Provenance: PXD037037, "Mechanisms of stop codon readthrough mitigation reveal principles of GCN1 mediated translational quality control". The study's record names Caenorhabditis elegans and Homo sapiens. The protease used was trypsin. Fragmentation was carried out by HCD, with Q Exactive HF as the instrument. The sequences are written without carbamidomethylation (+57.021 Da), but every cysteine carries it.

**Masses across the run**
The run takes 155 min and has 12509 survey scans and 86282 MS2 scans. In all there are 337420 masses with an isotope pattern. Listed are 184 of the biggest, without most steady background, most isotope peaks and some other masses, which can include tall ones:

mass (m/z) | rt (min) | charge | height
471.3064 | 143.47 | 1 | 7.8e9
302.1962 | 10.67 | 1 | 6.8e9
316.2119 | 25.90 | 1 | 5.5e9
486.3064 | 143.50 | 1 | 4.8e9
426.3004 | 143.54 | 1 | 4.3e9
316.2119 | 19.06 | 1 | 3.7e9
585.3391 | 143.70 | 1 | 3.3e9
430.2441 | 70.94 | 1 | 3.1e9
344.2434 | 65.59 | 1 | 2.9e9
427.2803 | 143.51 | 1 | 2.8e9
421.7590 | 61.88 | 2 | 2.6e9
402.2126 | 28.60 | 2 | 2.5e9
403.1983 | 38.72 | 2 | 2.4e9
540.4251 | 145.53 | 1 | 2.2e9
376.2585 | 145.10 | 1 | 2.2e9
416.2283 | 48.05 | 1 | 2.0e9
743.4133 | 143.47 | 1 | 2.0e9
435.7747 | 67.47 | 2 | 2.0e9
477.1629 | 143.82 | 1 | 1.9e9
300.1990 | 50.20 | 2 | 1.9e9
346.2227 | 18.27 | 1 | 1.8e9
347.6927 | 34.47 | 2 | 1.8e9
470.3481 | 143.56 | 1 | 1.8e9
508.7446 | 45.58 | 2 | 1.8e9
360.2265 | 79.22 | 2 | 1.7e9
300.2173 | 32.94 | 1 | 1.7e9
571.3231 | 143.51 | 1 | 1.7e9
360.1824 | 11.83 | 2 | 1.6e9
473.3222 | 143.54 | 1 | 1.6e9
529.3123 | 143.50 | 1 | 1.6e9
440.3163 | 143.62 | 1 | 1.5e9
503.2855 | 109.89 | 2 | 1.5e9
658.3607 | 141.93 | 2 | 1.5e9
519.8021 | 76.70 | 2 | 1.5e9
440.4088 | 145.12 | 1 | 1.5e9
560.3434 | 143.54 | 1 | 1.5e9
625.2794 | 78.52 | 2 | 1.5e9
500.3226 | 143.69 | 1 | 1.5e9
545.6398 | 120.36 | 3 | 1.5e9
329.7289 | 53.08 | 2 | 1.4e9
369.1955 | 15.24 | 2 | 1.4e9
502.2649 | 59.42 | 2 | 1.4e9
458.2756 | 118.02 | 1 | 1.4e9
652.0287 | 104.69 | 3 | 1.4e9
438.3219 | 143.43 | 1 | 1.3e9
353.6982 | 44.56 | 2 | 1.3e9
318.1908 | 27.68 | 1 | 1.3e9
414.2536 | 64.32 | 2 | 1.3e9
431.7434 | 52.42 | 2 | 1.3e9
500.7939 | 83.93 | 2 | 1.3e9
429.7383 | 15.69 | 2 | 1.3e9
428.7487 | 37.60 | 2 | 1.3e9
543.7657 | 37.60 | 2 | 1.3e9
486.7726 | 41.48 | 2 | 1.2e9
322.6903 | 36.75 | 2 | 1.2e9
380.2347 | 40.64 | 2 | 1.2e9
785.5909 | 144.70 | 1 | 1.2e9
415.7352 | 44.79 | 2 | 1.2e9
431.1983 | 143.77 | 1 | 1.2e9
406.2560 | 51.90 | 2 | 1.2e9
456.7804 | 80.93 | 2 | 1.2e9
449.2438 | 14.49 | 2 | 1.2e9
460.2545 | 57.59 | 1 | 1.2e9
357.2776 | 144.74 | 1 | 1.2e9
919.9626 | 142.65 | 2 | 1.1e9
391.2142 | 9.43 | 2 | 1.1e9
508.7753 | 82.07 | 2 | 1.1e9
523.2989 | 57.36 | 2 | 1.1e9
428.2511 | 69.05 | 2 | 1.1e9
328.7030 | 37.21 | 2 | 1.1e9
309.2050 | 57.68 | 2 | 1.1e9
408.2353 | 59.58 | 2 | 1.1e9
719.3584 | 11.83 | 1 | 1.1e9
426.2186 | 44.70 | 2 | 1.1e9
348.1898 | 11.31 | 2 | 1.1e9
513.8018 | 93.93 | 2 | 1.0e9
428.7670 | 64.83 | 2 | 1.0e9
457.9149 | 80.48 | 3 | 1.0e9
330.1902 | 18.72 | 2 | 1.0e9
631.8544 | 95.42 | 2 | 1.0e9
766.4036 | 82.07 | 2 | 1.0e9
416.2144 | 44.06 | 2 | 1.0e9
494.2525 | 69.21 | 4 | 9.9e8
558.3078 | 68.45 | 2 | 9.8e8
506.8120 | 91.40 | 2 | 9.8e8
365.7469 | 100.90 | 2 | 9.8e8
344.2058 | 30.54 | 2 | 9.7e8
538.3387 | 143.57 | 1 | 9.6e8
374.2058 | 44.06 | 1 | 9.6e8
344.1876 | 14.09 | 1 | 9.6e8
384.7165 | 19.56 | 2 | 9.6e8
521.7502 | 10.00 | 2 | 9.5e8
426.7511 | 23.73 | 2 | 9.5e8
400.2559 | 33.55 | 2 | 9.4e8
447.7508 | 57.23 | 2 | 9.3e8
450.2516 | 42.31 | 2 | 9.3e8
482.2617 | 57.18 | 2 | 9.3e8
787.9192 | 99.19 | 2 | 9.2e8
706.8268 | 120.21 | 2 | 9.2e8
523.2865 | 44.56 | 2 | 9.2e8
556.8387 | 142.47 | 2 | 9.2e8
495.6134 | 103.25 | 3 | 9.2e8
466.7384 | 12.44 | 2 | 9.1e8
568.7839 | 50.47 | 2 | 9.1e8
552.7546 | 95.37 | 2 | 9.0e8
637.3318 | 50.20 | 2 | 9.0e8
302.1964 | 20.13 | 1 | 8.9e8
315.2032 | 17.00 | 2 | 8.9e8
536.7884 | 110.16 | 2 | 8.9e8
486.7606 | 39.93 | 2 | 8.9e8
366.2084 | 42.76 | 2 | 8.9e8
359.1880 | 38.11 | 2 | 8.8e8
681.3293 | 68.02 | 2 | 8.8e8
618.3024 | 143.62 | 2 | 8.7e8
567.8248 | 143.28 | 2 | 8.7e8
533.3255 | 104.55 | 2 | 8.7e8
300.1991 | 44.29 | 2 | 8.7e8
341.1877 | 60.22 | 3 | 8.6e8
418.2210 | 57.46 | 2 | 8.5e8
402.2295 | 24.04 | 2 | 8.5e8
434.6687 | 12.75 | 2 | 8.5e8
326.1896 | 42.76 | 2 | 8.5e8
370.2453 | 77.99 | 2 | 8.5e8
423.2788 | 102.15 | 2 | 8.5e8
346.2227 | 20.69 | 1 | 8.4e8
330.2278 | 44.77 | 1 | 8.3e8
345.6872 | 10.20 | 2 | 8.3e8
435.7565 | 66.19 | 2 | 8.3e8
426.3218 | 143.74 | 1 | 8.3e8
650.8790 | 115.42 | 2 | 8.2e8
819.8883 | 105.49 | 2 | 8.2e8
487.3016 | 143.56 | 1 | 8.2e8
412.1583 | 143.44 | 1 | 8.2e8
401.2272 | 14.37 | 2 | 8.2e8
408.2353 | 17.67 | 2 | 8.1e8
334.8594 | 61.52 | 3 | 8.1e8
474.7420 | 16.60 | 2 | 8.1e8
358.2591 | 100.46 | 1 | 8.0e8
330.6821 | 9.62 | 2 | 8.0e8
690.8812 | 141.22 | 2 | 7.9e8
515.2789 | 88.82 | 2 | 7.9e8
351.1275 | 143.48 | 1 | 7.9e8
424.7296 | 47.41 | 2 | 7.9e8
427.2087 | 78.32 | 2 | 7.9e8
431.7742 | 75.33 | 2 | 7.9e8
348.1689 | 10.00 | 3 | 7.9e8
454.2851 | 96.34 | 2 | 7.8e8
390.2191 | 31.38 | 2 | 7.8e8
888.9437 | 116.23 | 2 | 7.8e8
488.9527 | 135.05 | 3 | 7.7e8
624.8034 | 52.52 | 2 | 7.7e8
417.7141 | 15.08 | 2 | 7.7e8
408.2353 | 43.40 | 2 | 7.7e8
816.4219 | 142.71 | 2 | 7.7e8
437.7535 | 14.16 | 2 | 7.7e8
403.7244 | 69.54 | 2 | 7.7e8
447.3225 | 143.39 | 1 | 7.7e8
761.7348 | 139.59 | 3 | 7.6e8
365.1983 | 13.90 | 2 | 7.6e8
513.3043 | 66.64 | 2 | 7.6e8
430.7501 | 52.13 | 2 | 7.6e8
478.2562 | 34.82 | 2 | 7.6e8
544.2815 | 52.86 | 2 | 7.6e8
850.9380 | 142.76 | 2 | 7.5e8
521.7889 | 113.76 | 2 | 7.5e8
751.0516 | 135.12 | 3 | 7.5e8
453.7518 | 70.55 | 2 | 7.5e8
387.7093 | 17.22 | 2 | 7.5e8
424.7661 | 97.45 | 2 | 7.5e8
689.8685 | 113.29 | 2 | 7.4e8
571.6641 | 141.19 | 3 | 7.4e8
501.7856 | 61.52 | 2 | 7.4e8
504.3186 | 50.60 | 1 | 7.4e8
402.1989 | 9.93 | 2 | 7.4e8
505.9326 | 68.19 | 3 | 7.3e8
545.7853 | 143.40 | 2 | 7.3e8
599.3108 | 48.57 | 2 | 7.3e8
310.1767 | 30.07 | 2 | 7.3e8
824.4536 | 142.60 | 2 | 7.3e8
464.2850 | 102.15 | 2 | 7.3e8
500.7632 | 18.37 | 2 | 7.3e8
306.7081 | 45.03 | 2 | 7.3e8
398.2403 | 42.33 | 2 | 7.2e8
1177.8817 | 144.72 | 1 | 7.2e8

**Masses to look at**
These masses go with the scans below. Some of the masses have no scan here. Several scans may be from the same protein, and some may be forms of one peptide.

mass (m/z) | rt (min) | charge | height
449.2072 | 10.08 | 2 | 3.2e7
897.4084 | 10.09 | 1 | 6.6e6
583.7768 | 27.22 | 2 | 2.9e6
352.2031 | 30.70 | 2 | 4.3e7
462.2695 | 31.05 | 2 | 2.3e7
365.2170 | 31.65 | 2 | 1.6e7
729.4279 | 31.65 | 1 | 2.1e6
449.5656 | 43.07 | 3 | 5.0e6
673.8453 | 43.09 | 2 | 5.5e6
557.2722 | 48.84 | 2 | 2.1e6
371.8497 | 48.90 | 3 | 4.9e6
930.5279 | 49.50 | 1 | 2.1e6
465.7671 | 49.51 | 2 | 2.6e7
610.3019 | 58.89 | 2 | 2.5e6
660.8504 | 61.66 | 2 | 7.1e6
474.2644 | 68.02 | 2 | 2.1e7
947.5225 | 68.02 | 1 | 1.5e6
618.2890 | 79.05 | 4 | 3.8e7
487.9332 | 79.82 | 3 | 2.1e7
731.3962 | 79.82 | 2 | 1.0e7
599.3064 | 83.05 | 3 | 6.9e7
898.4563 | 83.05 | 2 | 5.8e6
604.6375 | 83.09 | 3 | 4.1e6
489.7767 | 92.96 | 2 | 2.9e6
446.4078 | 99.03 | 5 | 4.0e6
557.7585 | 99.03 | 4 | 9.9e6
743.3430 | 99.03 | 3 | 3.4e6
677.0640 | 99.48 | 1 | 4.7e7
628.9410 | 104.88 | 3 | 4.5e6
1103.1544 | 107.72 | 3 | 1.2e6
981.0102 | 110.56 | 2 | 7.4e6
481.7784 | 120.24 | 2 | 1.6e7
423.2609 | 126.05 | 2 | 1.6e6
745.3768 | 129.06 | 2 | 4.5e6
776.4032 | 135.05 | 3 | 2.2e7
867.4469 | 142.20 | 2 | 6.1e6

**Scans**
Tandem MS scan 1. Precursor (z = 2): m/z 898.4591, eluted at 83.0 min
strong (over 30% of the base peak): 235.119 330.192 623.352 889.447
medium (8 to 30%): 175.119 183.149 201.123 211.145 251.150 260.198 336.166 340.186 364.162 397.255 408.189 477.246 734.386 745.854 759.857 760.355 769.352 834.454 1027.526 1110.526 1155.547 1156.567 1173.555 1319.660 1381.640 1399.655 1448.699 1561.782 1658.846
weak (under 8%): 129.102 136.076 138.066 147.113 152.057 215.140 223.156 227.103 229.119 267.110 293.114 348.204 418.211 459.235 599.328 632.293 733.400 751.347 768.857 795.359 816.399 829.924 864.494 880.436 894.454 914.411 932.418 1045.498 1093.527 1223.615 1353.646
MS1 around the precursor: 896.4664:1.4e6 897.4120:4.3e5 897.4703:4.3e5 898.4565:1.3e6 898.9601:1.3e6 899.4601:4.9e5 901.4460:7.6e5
Peptide matches:
  HPLEYEYLQPEHLK (0.99)
Protein: EthanolaminePhosphoTransferase 1 homolog (ept-1, O44732)
Peak annotations: 129.102 y1-H2O | 136.076 immonium Y | 147.113 y1 | 183.149 internal PL-CO | 211.145 internal PL | 223.156 internal HL-CO | 227.103 internal PE | 235.119 b2 | 251.150 internal HL | 260.198 y2 | 267.110 internal EH | 293.114 internal EY | 330.192 b3-H2O | 340.186 internal PLE | 348.204 b3 | 364.162 internal PEH | 397.255 y3 | 459.235 b4-H2O | 477.246 b4 | 623.352 y5 | 632.293 internal PLEYE | 733.400 y6-H2O | 734.386 y6-NH3 | 751.347 b6-H2O | 759.857 b12-H2O++ | 760.355 b12-H2O++ iso1 | 768.857 b12++ | 769.352 b6 | 795.359 internal PLEYEY | 816.399 b13-H2O++ | 829.924 y13++ | 864.494 y7 | 889.447 parent-H2O++ | 914.411 b7-H2O | 932.418 b7 | 1045.498 b8 | 1155.547 b9-H2O | 1173.555 b9 | 1319.660 y10 | 1381.640 b11-H2O | 1399.655 b11 | 1448.699 y11 | 1561.782 y12 | 1658.846 y13

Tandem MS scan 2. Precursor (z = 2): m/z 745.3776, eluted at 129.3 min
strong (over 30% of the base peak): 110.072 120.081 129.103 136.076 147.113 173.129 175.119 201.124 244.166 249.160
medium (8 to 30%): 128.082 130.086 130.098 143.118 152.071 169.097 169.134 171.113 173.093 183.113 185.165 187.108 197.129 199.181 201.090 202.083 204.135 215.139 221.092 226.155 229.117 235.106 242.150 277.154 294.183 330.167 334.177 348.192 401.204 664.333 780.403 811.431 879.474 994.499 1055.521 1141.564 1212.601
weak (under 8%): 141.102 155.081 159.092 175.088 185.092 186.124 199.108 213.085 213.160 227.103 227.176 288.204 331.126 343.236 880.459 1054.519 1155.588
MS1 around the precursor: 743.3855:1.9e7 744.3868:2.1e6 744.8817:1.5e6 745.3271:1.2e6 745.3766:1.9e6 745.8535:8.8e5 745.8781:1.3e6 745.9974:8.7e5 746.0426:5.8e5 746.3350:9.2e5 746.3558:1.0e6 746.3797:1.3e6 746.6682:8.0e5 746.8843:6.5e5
Peptide matches:
  IYAFDVSYLQNR selected as M+1 (0.99)
Protein: EthanolaminePhosphoTransferase 1 homolog (ept-1, O44732)
Peak annotations: 120.081 immonium F | 136.076 immonium Y | 175.119 y1 | 249.160 a2 | 277.154 b2 | 348.192 b3 | 780.403 y6 | 879.474 y7 | 994.499 y8 | 1054.519 b9-H2O | 1055.521 b9-H2O iso1 | 1141.564 y9 | 1212.601 y10

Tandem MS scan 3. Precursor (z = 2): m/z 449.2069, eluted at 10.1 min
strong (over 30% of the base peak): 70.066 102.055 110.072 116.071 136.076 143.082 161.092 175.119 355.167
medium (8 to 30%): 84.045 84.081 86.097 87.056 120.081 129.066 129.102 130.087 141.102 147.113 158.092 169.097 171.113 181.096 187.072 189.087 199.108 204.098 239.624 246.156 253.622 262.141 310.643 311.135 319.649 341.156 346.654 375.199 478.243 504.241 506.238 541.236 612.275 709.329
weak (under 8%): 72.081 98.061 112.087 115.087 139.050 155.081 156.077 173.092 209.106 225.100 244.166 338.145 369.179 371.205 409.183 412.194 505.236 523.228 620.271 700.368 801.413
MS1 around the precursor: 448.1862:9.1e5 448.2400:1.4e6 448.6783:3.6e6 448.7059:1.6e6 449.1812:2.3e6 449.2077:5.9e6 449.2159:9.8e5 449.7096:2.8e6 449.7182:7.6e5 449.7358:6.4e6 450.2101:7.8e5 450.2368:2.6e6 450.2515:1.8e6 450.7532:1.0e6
Peptide matches:
  STPAEAHNA (0.99)
Protein: UDP-N-acetylglucosamine/UDP-N-acetylgalactosamine transporter nstp-4 (nstp-4, O16658)
Peak annotations: 70.066 immonium P | 84.045 immonium E-H2O | 87.056 immonium N | 102.055 immonium E | 110.072 immonium H | 161.092 a2 | 187.072 y2-NH3 | 189.087 b2 | 204.098 y2 | 338.145 internal EAH | 341.156 y3 | 346.654 y7-NH3++ | 355.167 y7++ | 369.179 internal PAEA | 409.183 internal AEAH | 412.194 y4 | 506.238 internal PAEAH | 523.228 y5-H2O | 541.236 y5 | 612.275 y6 | 709.329 y7

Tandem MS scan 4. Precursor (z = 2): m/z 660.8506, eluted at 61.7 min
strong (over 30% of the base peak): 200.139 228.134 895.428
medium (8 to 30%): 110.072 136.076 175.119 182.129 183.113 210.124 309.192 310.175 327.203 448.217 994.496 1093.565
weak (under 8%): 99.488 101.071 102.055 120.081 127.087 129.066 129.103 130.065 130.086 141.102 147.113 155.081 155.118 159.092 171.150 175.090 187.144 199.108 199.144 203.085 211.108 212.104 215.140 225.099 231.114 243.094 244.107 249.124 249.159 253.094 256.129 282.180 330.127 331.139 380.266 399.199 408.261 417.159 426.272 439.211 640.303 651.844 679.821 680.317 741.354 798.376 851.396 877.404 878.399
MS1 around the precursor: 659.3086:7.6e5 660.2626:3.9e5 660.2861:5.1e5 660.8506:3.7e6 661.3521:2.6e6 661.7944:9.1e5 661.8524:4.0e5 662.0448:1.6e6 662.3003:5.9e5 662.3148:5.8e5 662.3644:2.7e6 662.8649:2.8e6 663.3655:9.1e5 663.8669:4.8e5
Peptide matches:
  QVVVPGTSTYNR (0.99)
Protein: Uncharacterized protein T05G5.5 (T05G5.5, P34558)
Peak annotations: 101.071 a1 | 127.087 internal PG-CO | 136.076 immonium Y | 155.081 internal PG | 171.150 internal VV-CO | 175.119 y1 | 199.144 internal VV | 200.139 a2 | 210.124 b2-H2O | 211.108 b2-NH3 | 228.134 b2 | 256.129 internal PGT | 309.192 b3-H2O | 310.175 b3-NH3 | 327.203 b3 | 408.261 b4-H2O | 426.272 b4 | 439.211 y8-H2O++ | 448.217 y8++ | 640.303 y5 | 651.844 parent-H2O++ | 741.354 y6 | 798.376 y7 | 878.399 y8-NH3 | 895.428 y8 | 994.496 y9 | 1093.565 y10

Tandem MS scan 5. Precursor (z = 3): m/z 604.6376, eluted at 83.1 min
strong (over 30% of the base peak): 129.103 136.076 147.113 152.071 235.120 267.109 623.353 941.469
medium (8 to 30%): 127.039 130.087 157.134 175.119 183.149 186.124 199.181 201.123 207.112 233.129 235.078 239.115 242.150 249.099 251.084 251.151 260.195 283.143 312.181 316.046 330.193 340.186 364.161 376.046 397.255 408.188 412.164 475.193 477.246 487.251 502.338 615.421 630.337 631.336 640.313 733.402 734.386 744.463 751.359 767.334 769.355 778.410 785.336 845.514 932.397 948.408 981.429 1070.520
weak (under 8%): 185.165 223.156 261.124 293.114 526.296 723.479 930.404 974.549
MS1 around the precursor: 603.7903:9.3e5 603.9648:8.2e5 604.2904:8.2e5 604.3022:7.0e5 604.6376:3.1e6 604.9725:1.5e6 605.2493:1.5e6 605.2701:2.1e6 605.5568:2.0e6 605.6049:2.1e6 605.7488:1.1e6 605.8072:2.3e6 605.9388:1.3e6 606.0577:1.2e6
Peptide matches: unknown

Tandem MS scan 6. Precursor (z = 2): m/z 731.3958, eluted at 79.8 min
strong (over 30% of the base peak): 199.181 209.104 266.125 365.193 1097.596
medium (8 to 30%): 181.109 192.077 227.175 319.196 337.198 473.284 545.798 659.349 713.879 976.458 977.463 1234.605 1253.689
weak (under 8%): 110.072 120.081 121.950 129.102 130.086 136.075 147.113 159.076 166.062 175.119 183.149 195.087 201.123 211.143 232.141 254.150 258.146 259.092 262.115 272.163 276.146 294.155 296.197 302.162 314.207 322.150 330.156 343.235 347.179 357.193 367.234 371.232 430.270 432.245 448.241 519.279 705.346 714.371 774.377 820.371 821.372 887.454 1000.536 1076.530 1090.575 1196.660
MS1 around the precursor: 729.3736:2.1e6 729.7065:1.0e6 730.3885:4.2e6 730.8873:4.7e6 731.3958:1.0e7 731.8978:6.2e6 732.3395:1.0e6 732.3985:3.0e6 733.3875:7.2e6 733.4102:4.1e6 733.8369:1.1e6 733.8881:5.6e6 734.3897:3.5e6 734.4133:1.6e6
Peptide matches:
  AHGVPIIDADQVAR (0.99)
Protein: Uncharacterized protein T05G5.5 (T05G5.5, P34558)
Peak annotations: 110.072 immonium H | 175.119 y1 | 181.109 a2 | 183.149 internal PI-CO | 195.087 internal HG | 199.181 internal II-CO | 209.104 b2 | 211.143 internal PI | 227.175 internal II | 254.150 internal GVP | 266.125 b3 | 294.155 internal HGV | 337.198 a4 | 347.179 b4-H2O | 365.193 b4 | 367.234 internal GVPI | 473.284 y4 | 659.349 y6 | 774.377 y7 | 887.454 y8 | 1000.536 y9 | 1097.596 y10 | 1196.660 y11 | 1253.689 y12

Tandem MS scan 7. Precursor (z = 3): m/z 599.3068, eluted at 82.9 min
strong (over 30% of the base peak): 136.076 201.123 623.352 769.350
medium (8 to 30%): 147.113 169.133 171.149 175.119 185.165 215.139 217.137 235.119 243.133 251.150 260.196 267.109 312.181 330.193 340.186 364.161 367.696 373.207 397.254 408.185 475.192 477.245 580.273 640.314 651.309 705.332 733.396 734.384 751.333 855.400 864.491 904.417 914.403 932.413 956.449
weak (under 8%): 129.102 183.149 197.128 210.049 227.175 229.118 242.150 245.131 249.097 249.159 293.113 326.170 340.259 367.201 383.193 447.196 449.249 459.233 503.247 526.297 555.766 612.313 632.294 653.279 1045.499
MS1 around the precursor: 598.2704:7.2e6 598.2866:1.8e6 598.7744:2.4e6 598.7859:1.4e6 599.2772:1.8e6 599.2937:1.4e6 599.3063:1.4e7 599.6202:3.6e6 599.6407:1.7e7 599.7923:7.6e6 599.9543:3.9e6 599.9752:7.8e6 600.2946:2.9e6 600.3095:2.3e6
Same neutral mass as scan 1, in a different charge state and at about the same time. The peaks in common include scan 1's b6, b7, b8, y1, y2, y3, y5 and y7.
Peptide matches:
  HPLEYEYLQPEHLK (0.99)
Protein: EthanolaminePhosphoTransferase 1 homolog (ept-1, O44732)
Peak annotations: 129.102 y1-H2O | 136.076 immonium Y | 147.113 y1 | 215.139 internal LE-CO | 235.119 b2 | 242.150 internal LQ | 243.133 internal LE | 249.097 internal EH-H2O | 251.150 internal HL | 260.196 y2 | 267.109 internal EH | 293.113 internal EY | 312.181 y5++ | 330.193 b3-H2O | 340.186 internal PLE | 364.161 internal PEH | 367.201 y6-H2O++ | 367.696 y6-NH3++ | 397.254 y3 | 449.249 a4 | 459.233 b4-H2O | 477.245 b4 | 503.247 internal PLEY | 526.297 y4 | 612.313 a5 | 623.352 y5 | 632.294 internal PLEYE | 640.314 b5 | 733.396 y6-H2O | 734.384 y6-NH3 | 751.333 b6-H2O | 769.350 b6 | 864.491 y7 | 904.417 a7 | 914.403 b7-H2O | 932.413 b7 | 1045.499 b8

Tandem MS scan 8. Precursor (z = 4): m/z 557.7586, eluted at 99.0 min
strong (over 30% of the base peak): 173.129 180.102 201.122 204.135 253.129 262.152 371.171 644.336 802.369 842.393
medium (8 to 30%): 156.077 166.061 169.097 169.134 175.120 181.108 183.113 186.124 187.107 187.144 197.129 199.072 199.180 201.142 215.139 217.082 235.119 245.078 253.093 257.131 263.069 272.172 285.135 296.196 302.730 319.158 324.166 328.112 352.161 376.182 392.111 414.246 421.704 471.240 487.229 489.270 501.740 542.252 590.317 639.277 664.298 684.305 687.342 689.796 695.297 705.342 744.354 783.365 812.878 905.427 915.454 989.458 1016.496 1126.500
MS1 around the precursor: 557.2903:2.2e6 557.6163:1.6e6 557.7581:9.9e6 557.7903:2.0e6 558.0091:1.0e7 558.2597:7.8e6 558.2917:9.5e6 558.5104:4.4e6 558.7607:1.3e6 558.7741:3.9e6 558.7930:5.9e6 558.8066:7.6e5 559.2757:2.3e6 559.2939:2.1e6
Peptide matches:
  LM(ox)DEVHDVFHFHDTLGDGK (0.99)
Protein: EF-hand domain-containing protein (mlc-7, Q69Z12)
Peak annotations: 186.124 y2-H2O | 187.107 y2-NH3 | 197.129 b2-CH4SO | 204.135 y2 | 319.158 y3 | 352.161 internal VHD | 371.171 b6++ | 376.182 y4 | 392.111 internal M(ox)DE | 421.704 y8++ | 489.270 y5 | 542.252 y14+++ | 590.317 y6 | 687.342 y7-H2O | 705.342 y7 | 744.354 y13++ | 812.878 y14++ | 842.393 y8 | 989.458 y9

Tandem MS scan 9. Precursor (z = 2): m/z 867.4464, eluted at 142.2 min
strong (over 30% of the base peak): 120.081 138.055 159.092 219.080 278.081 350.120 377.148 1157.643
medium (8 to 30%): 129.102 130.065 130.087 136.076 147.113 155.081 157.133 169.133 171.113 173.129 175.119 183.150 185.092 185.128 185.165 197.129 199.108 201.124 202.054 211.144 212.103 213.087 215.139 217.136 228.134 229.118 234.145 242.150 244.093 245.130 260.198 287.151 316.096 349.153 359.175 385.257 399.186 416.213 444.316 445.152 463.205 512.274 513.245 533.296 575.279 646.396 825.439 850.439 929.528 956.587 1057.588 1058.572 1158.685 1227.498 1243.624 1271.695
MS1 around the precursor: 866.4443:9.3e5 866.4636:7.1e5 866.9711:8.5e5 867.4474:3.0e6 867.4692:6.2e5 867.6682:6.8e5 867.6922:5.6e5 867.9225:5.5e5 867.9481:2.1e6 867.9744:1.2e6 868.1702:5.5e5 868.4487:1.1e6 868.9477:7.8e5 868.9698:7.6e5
Peptide matches:
  AM(ox)MLNPTEALLAEVSK (0.90)
Protein: EF-hand domain-containing protein (mlc-7, Q69Z12)
Peak annotations: 129.102 y1-H2O | 130.087 y1-NH3 | 147.113 y1 | 155.081 b2-CH4SO | 219.080 b2 | 234.145 y2 | 350.120 b3 | 359.175 internal MLN | 399.186 internal PTEA | 463.205 b4 | 512.274 internal PTEAL | 533.296 y5 | 1157.643 y11 | 1271.695 y12

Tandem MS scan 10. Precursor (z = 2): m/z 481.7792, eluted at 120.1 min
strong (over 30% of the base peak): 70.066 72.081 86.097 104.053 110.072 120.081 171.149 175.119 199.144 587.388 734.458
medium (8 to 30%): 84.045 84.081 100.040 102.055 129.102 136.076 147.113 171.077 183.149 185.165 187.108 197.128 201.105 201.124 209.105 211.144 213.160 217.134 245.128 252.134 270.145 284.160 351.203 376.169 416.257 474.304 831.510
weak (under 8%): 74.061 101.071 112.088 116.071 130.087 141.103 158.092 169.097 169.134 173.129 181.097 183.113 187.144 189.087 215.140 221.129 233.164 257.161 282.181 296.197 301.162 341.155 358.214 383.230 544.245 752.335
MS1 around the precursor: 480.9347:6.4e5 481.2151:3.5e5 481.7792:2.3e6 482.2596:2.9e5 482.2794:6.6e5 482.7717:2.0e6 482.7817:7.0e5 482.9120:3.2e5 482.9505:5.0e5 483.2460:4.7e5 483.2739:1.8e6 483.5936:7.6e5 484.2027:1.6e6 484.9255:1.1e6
Peptide matches:
  MPFLTVVR (0.98)
Protein: LRRCT domain-containing protein (lron-7, Q21164)
Peak annotations: 70.066 immonium P | 72.081 immonium V | 74.061 immonium T | 86.097 immonium L/I | 104.053 immonium M | 112.088 immonium R-NH3 | 120.081 immonium F | 158.092 y1-NH3 | 171.149 internal VV-CO | 173.129 internal TV-CO | 175.119 y1 | 183.113 internal TV-H2O | 187.144 internal LT-CO | 197.128 internal LT-H2O | 199.144 internal VV | 201.105 a2 | 201.124 internal TV | 215.140 internal LT | 217.134 internal PF-CO | 245.128 internal PF | 257.161 y2-NH3 | 358.214 internal PFL | 376.169 b3 | 416.257 y7++ | 474.304 y4 | 587.388 y5 | 734.458 y6 | 831.510 y7

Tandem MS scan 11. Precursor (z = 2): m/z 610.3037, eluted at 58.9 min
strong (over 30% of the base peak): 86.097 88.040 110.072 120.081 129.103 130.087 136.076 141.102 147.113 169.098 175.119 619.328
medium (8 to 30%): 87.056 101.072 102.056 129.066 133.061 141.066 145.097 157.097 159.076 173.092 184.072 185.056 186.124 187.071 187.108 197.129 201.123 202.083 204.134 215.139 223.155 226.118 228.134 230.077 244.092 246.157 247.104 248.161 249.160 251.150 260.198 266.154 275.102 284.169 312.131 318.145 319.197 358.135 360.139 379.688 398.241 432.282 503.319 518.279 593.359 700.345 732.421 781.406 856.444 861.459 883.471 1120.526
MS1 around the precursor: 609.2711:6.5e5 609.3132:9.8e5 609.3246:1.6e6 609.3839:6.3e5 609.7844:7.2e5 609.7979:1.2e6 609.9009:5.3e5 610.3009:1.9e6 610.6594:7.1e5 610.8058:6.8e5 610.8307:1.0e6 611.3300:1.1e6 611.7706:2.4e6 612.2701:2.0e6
Peptide matches:
  NDQEITEELK selected as M+1 (0.90)
Protein: LRRCT domain-containing protein (lron-7, Q21164)
Peak annotations: 86.097 immonium L/I | 87.056 a1 | 88.040 immonium D | 101.072 immonium Q | 102.056 immonium E | 129.103 y1-H2O | 130.087 y1-NH3 | 147.113 y1 | 202.083 a2 | 230.077 b2 | 260.198 y2 | 358.135 b3 | 360.139 internal TEE | 518.279 y4 | 619.328 y5 | 732.421 y6 | 861.459 y7

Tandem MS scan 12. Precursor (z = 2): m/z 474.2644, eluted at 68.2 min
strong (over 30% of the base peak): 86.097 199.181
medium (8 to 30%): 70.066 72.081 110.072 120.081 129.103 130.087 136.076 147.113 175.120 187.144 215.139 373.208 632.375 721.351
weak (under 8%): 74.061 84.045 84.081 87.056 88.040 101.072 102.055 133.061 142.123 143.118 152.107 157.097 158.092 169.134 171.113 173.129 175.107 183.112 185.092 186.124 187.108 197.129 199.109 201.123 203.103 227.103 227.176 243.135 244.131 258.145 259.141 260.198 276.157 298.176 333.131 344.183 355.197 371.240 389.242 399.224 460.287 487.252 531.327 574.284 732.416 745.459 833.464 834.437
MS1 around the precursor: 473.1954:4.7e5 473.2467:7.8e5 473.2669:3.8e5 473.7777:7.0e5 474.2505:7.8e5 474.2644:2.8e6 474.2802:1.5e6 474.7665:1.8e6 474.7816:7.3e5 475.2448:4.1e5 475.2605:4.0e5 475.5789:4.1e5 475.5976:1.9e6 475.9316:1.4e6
Peptide matches:
  LIFSNPEK (0.99)
Protein: Uncharacterized protein T05G5.5 (T05G5.5, P34558)
Peak annotations: 70.066 immonium P | 84.045 immonium E-H2O | 84.081 immonium K-NH3 | 86.097 immonium L/I | 87.056 immonium N | 102.055 immonium E | 120.081 immonium F | 129.103 y1-H2O | 130.087 y1-NH3 | 147.113 y1 | 199.109 internal PE-CO | 199.181 a2 | 227.103 internal PE | 227.176 b2 | 244.131 y4++ | 258.145 y2-H2O | 276.157 y2 | 355.197 y3-H2O | 373.208 y3 | 487.252 y4 | 574.284 y5 | 721.351 y6 | 834.437 y7

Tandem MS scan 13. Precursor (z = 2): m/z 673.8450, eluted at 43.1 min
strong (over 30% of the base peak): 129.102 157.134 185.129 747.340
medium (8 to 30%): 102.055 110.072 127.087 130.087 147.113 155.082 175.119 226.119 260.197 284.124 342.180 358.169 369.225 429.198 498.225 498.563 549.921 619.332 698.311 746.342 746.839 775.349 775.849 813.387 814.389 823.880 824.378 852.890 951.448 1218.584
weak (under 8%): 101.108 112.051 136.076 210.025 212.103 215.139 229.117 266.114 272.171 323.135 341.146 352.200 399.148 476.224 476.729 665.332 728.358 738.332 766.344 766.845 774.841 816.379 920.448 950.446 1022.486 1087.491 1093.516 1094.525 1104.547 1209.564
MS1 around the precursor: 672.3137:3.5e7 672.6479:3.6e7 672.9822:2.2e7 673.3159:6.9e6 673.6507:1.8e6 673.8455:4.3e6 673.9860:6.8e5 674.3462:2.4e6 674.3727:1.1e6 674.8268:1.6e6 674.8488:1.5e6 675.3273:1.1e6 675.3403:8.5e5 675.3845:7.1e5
Peptide matches:
  KNDQEITEELK (0.99)
Protein: LRRCT domain-containing protein (lron-7, Q21164)
Peak annotations: 101.108 a1 | 102.055 immonium E | 129.102 y1-H2O | 130.087 y1-NH3 | 147.113 y1 | 226.119 b2-NH3 | 260.197 y2 | 341.146 b3-NH3 | 358.169 b3 | 619.332 y5 | 665.332 parent-NH3++ | 728.358 b6 | 1087.491 b9 | 1104.547 y9 | 1218.584 y10

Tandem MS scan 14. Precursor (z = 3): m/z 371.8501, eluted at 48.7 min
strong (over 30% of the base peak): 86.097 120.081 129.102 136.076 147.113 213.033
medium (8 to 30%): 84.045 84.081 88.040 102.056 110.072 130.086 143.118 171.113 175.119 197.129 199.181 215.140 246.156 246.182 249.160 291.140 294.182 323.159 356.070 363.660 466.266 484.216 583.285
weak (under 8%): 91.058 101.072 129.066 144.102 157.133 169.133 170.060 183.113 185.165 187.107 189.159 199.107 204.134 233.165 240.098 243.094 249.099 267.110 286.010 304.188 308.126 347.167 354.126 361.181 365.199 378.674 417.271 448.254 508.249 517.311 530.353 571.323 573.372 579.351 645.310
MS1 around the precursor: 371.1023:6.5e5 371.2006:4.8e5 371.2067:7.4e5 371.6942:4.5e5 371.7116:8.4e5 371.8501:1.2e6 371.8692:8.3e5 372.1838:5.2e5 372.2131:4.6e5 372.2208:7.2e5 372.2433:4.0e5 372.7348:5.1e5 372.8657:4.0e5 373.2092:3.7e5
Peptide matches:
  ELPEHFDAR (0.85)
Protein: Uncharacterized peptidase C1-like protein F26E4.3 (F26E4.3, P90850)
Peak annotations: 84.045 immonium E-H2O | 86.097 immonium L/I | 88.040 immonium D | 102.056 a1 | 110.072 immonium H | 120.081 immonium F | 175.119 y1 | 215.140 a2 | 246.156 y2 | 291.140 y7+++ | 323.159 y5++ | 361.181 y3 | 378.674 y6-H2O++ | 508.249 y4 | 645.310 y5

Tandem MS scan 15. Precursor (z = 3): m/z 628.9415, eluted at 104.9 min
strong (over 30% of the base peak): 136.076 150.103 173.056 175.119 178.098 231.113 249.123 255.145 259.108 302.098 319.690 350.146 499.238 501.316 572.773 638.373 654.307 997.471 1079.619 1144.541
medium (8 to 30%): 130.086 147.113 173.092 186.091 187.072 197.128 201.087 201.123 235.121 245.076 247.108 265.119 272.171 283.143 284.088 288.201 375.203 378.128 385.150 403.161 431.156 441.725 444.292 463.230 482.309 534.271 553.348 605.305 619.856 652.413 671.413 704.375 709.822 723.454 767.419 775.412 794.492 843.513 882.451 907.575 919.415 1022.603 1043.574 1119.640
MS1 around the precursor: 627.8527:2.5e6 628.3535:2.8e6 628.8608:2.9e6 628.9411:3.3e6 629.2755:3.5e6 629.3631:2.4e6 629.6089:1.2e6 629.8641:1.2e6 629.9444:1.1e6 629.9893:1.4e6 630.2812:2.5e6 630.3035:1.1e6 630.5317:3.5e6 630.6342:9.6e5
Peptide matches:
  EFGDEYFDDEHGGVLR (0.99)
Protein: Uncharacterized protein T05G5.5 (T05G5.5, P34558)
Peak annotations: 136.076 immonium Y | 173.056 internal GD | 175.119 y1 | 245.076 internal DE | 249.123 a2 | 259.108 b2-H2O | 284.088 internal GDE-H2O | 288.201 y2 | 302.098 internal GDE | 319.690 y6++ | 375.203 y7-H2O++ | 378.128 internal FDD | 431.156 b4-H2O | 441.725 y8++ | 444.292 y4 | 499.238 y9++ | 501.316 y5 | 572.773 y10++ | 638.373 y6 | 654.307 y11++ | 709.822 y12-H2O++ | 767.419 y7 | 882.451 y8 | 997.471 y9 | 1144.541 y10

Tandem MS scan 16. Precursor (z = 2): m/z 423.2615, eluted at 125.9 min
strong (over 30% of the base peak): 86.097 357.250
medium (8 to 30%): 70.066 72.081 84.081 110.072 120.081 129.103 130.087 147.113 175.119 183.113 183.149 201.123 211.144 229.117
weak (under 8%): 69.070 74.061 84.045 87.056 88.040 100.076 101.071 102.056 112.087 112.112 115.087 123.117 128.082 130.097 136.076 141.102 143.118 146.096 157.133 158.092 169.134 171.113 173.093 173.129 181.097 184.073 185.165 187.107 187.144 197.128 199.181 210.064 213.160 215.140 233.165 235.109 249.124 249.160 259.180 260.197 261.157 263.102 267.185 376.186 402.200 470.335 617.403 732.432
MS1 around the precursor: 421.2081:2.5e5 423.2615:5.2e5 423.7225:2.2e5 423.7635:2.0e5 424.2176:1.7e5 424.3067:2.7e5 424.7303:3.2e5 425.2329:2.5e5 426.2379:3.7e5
Peptide matches:
  LDFLPIK (0.90)
  LDFLPLK (0.05)
The sequence fits with Ile and with Leu.
Protein: Arsenite inducible RNA associated protein (Aip-1) (aip-1, Q6R023)
Peak annotations under the best match: 70.066 immonium P | 84.081 immonium K-NH3 | 86.097 immonium L/I | 88.040 immonium D | 120.081 immonium F | 129.103 y1-H2O | 130.087 y1-NH3 | 147.113 y1 | 183.149 internal LP-CO | 201.123 a2 | 211.144 internal LP | 229.117 b2 | 235.109 internal DF-CO | 260.197 y2 | 263.102 internal DF | 357.250 y3 | 376.186 b3 | 470.335 y4 | 617.403 y5 | 732.432 y6

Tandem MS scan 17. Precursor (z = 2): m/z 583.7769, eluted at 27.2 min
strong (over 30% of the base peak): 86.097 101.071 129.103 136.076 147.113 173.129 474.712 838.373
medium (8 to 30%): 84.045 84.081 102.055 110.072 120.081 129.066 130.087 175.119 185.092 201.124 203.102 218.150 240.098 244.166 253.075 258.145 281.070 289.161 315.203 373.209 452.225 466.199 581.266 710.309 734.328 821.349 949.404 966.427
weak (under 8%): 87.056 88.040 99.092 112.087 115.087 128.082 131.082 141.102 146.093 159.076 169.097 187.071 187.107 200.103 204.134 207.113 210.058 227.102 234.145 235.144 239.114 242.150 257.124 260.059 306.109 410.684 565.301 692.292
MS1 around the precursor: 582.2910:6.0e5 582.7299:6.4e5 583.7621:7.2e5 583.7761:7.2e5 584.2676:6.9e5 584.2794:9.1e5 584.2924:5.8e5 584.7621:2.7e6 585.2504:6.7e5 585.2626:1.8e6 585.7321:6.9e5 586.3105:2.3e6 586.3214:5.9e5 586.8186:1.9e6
Peptide matches:
  SLQQEEYNR (0.99)
Protein: Arsenite inducible RNA associated protein (Aip-1) (aip-1, Q6R023)
Peak annotations: 84.045 immonium E-H2O | 86.097 immonium L/I | 87.056 immonium N | 101.071 immonium Q | 102.055 immonium E | 112.087 immonium R-NH3 | 136.076 immonium Y | 173.129 a2 | 175.119 y1 | 201.124 b2 | 242.150 internal LQ | 257.124 internal QQ | 289.161 y2 | 410.684 y6-H2O++ | 452.225 y3 | 474.712 y7-H2O++ | 581.266 y4 | 692.292 y5-H2O | 710.309 y5 | 821.349 y6-NH3 | 838.373 y6 | 949.404 y7-NH3 | 966.427 y7

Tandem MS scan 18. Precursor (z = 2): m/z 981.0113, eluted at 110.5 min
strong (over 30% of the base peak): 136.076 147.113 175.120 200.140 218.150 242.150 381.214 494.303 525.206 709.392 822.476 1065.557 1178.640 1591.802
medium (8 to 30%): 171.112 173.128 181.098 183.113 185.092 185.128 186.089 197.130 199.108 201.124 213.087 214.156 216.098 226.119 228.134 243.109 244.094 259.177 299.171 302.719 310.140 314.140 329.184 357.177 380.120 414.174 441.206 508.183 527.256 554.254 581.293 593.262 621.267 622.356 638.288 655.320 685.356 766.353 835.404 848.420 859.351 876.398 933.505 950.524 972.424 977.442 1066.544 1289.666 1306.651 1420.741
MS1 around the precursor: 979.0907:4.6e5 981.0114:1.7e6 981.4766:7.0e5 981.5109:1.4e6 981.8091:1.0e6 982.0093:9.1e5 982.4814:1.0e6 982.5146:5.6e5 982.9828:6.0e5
Peptide matches:
  GAIQGNNQIDQISQIYAK (0.99)
Protein: Endoplasmic reticulum lectin 1 (CELE_Y105E8A.2, Q9NF22)
Peak annotations: 136.076 immonium Y | 147.113 y1 | 185.128 internal AI | 186.089 internal QG | 200.140 y2-H2O | 201.124 y2-NH3 | 214.156 a3 | 216.098 internal SQ | 218.150 y2 | 242.150 b3 | 243.109 internal NQ | 244.094 internal DQ | 299.171 internal IQG | 329.184 internal QIS | 357.177 internal QID | 381.214 y3 | 414.174 internal QGNN | 494.303 y4 | 622.356 y5 | 638.288 b7-NH3 | 655.320 b7 | 709.392 y6 | 766.353 b8-NH3 | 822.476 y7 | 933.505 y8-NH3 | 950.524 y8 | 1065.557 y9 | 1178.640 y10 | 1289.666 y11-NH3 | 1420.741 y12 | 1591.802 y14

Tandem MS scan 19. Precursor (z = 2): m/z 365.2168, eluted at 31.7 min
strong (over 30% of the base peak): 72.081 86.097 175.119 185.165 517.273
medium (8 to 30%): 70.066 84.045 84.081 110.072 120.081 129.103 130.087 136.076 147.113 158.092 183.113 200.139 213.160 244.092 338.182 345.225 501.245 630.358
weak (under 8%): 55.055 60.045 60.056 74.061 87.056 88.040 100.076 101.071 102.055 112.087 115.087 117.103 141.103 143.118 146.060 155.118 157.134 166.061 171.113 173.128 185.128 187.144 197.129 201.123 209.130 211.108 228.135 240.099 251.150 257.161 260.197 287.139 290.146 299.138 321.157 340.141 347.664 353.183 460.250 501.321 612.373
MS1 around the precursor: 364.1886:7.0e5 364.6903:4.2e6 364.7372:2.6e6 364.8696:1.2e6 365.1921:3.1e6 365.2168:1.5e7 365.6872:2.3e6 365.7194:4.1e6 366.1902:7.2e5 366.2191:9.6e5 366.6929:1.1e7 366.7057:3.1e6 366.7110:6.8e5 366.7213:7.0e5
Peptide matches:
  VLGDAVR (0.99)
Protein: Ubiquinone biosynthesis monooxygenase COQ6, mitochondrial (coq-6, O01884)
Peak annotations: 72.081 immonium V | 86.097 immonium L/I | 88.040 immonium D | 112.087 immonium R-NH3 | 143.118 internal LG-CO | 158.092 y1-NH3 | 171.113 internal LG | 175.119 y1 | 185.165 a2 | 213.160 b2 | 244.092 internal GDA | 257.161 y2-NH3 | 345.225 y3 | 460.250 y4 | 517.273 y5 | 630.358 y6

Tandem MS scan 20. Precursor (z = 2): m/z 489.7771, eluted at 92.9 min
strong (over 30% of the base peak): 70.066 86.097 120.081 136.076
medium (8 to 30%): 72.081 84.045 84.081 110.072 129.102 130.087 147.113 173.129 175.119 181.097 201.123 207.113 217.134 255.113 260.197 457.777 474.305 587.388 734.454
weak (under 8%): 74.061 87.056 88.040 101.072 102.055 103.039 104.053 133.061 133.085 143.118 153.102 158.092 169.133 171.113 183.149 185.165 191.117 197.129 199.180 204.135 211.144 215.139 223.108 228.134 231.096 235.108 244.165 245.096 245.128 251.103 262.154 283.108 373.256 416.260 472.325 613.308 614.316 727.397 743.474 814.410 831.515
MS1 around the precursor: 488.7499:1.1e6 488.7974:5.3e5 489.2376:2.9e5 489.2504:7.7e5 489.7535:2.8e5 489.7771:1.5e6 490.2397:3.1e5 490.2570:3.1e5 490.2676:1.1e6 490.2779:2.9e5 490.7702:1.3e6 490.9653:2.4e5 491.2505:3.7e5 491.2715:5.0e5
Compared with scan 10, this peptide measures about 16.00 Da heavier. Recurring here: scan 10's y1, y4, y5, y6, y7 and y7++.
Peptide matches:
  M(ox)PFLTVVR (0.99)
Protein: LRRCT domain-containing protein (lron-7, Q21164)
Peak annotations: 70.066 immonium P | 72.081 immonium V | 74.061 immonium T | 86.097 immonium L/I | 104.053 immonium M | 120.081 immonium F | 158.092 y1-NH3 | 173.129 internal TV-CO | 175.119 y1 | 181.097 b2-CH4SO | 197.129 internal LT-H2O | 201.123 internal TV | 215.139 internal LT | 217.134 internal PF-CO | 245.096 b2 | 245.128 internal PF | 373.256 y3 | 416.260 y7++ | 457.777 parent-CH4SO++ | 474.305 y4 | 587.388 y5 | 734.454 y6 | 831.515 y7

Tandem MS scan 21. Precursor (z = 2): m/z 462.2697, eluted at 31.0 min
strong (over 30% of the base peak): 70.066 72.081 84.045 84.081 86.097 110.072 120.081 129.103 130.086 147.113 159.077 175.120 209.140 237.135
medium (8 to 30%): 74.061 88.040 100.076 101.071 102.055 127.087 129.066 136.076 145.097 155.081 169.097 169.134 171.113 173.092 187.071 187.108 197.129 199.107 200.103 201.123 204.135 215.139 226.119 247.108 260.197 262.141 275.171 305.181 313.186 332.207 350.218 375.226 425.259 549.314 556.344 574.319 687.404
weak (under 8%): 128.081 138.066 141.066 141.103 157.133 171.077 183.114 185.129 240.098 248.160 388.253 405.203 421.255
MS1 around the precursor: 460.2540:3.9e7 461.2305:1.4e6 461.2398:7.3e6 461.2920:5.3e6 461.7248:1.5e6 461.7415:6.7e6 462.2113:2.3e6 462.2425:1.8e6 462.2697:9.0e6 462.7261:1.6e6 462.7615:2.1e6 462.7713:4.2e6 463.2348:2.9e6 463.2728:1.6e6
Peptide matches:
  HVIAQLDK (0.99)
Protein: Uncharacterized protein T05G5.5 (T05G5.5, P34558)
Peak annotations: 72.081 immonium V | 84.045 immonium Q-NH3 | 84.081 immonium K-NH3 | 86.097 immonium L/I | 88.040 immonium D | 101.071 immonium Q | 110.072 immonium H | 129.103 y1-H2O | 130.086 y1-NH3 | 147.113 y1 | 209.140 a2 | 237.135 b2 | 262.141 y2 | 313.186 internal IAQ | 332.207 b3-H2O | 350.218 b3 | 375.226 y3 | 421.255 b4 | 549.314 b5 | 574.319 y5 | 687.404 y6

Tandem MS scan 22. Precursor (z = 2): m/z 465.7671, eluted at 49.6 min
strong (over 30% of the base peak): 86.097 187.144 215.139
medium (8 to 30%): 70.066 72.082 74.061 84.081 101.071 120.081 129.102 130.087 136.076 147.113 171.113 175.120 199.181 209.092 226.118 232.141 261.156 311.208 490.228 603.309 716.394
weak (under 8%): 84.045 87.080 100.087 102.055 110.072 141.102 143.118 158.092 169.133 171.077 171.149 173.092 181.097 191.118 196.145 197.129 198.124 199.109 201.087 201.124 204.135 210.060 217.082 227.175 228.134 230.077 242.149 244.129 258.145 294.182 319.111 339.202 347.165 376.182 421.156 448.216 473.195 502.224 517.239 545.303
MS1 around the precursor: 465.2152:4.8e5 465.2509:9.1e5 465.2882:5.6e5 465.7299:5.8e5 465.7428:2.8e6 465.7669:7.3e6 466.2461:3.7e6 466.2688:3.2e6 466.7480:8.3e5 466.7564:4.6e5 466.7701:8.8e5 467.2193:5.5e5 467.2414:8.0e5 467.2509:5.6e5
Peptide matches:
  TLILNDNK (0.99)
Protein: LRRCT domain-containing protein (lron-7, Q21164)
Peak annotations: 74.061 a1 | 84.081 immonium K-NH3 | 86.097 immonium L/I | 129.102 y1-H2O | 130.087 y1-NH3 | 147.113 y1 | 187.144 a2 | 197.129 b2-H2O | 199.181 internal LI-CO | 215.139 b2 | 227.175 internal LI | 228.134 internal LN | 230.077 internal ND | 244.129 y2-NH3 | 261.156 y2 | 376.182 y3 | 473.195 y4-NH3 | 490.228 y4 | 603.309 y5 | 716.394 y6

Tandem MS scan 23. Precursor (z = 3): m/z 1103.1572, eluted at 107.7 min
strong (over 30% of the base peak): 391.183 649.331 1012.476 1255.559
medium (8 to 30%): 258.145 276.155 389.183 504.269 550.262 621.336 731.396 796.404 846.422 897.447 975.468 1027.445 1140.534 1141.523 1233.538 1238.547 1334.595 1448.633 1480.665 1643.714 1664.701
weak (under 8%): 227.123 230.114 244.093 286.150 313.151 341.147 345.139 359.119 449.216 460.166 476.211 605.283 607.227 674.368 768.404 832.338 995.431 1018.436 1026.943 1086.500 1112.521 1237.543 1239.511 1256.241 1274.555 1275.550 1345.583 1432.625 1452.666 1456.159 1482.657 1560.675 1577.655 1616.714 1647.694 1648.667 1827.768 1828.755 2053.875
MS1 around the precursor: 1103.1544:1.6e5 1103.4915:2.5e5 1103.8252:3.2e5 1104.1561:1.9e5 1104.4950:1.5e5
Peptide matches:
  REYTVFTDQDPQYSENTEEEDGGLIDEK (0.99)
Protein: Endoplasmic reticulum lectin 1 (CELE_Y105E8A.2, Q9NF22)
Peak annotations: 244.093 internal DQ | 258.145 y2-H2O | 276.155 y2 | 286.150 b2 | 341.147 internal QDP | 345.139 internal TDQ | 359.119 internal DQD | 389.183 internal PQY | 391.183 y3 | 449.216 b3 | 460.166 internal TDQD | 476.211 internal PQYS | 504.269 y4 | 550.262 b4 | 621.336 a5 | 649.331 b5 | 674.368 y6 | 731.396 y7 | 768.404 a6 | 796.404 b6 | 846.422 y8 | 897.447 b7 | 975.468 y9 | 995.431 b8-NH3 | 1012.476 b8 | 1018.436 y18-NH3++ | 1026.943 y18++ | 1027.445 y18++ iso1 | 1086.500 y10-H2O | 1140.534 b9 | 1233.538 y11 | 1237.543 b10-H2O | 1238.547 b10-NH3 | 1255.559 b10 | 1334.595 y12 | 1448.633 y13 | 1452.666 a12 | 1480.665 b12 | 1560.675 y14-NH3 | 1577.655 y14 | 1643.714 b13 | 1647.694 y15-NH3 | 1664.701 y15 | 1827.768 y16 | 1828.755 y16 iso1

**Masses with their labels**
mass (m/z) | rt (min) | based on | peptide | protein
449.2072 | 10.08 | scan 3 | STPAEAHNA | nstp-4
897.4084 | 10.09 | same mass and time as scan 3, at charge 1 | STPAEAHNA | nstp-4
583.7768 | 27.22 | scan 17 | SLQQEEYNR | aip-1
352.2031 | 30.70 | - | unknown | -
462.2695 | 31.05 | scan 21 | HVIAQLDK | T05G5.5
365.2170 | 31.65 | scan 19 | VLGDAVR | coq-6
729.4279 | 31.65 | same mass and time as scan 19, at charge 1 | VLGDAVR | coq-6
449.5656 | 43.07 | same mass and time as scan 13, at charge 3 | KNDQEITEELK | lron-7
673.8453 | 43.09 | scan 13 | KNDQEITEELK | lron-7
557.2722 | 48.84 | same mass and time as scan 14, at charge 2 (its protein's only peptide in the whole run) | ELPEHFDAR | F26E4.3 (rests on one peptide)
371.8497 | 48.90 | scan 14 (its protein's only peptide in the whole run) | ELPEHFDAR | F26E4.3 (rests on one peptide)
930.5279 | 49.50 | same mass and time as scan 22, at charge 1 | TLILNDNK | lron-7
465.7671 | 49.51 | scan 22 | TLILNDNK | lron-7
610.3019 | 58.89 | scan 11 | NDQEITEELK selected as M+1 | lron-7
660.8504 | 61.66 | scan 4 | QVVVPGTSTYNR | T05G5.5
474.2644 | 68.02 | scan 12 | LIFSNPEK | T05G5.5
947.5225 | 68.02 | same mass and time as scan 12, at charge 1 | LIFSNPEK | T05G5.5
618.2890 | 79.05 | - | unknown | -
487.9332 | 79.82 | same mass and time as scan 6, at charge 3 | AHGVPIIDADQVAR | T05G5.5
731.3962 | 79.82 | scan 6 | AHGVPIIDADQVAR | T05G5.5
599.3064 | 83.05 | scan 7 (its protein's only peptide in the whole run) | HPLEYEYLQPEHLK | ept-1 (rests on one peptide)
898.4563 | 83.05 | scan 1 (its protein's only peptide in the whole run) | HPLEYEYLQPEHLK | ept-1 (rests on one peptide)
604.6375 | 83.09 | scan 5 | unknown | -
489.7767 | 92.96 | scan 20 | M(ox)PFLTVVR | lron-7
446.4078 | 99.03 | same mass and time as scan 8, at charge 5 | LM(ox)DEVHDVFHFHDTLGDGK | mlc-7
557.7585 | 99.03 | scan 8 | LM(ox)DEVHDVFHFHDTLGDGK | mlc-7
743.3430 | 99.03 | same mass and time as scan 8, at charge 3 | LM(ox)DEVHDVFHFHDTLGDGK | mlc-7
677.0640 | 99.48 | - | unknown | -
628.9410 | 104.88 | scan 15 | EFGDEYFDDEHGGVLR | T05G5.5
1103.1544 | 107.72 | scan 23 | REYTVFTDQDPQYSENTEEEDGGLIDEK | Endoplasmic reticulum lectin 1 (Q9NF22)
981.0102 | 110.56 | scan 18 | GAIQGNNQIDQISQIYAK | Endoplasmic reticulum lectin 1 (Q9NF22)
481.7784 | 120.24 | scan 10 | MPFLTVVR | lron-7
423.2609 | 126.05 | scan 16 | LDFLPIK | aip-1
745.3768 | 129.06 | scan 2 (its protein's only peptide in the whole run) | IYAFDVSYLQNR selected as M+1 | ept-1 (rests on one peptide)
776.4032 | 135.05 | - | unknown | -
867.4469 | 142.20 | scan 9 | AM(ox)MLNPTEALLAEVSK | mlc-7

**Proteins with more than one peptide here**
- Scans 1, 2 and 7: 2 peptides of EthanolaminePhosphoTransferase 1 homolog (ept-1, O44732). These scans cover residues 9-22 and 380-391 of its 393 residues.
- Scans 4, 6, 12, 15 and 21: 5 peptides of Uncharacterized protein T05G5.5 (T05G5.5, P34558). These scans cover residues 33-58, 62-77, 84-91 and 202-209 of its 237 residues.
- Scans 8 and 9: 2 peptides of EF-hand domain-containing protein (mlc-7, Q69Z12). These scans cover residues 6-24 and 36-51 of its 153 residues.
- Scans 10, 11, 13, 20 and 22: 4 peptides of LRRCT domain-containing protein (lron-7, Q21164). These scans cover residues 109-119, 382-389 and 401-408 of its 586 residues.
- Scans 16 and 17: 2 peptides of Arsenite inducible RNA associated protein (Aip-1) (aip-1, Q6R023). These scans cover residues 46-52 and 204-212 of its 229 residues.
- Scans 18 and 23: 2 peptides of Endoplasmic reticulum lectin 1 (CELE_Y105E8A.2, Q9NF22). These scans cover residues 278-305 and 406-423 of its 535 residues.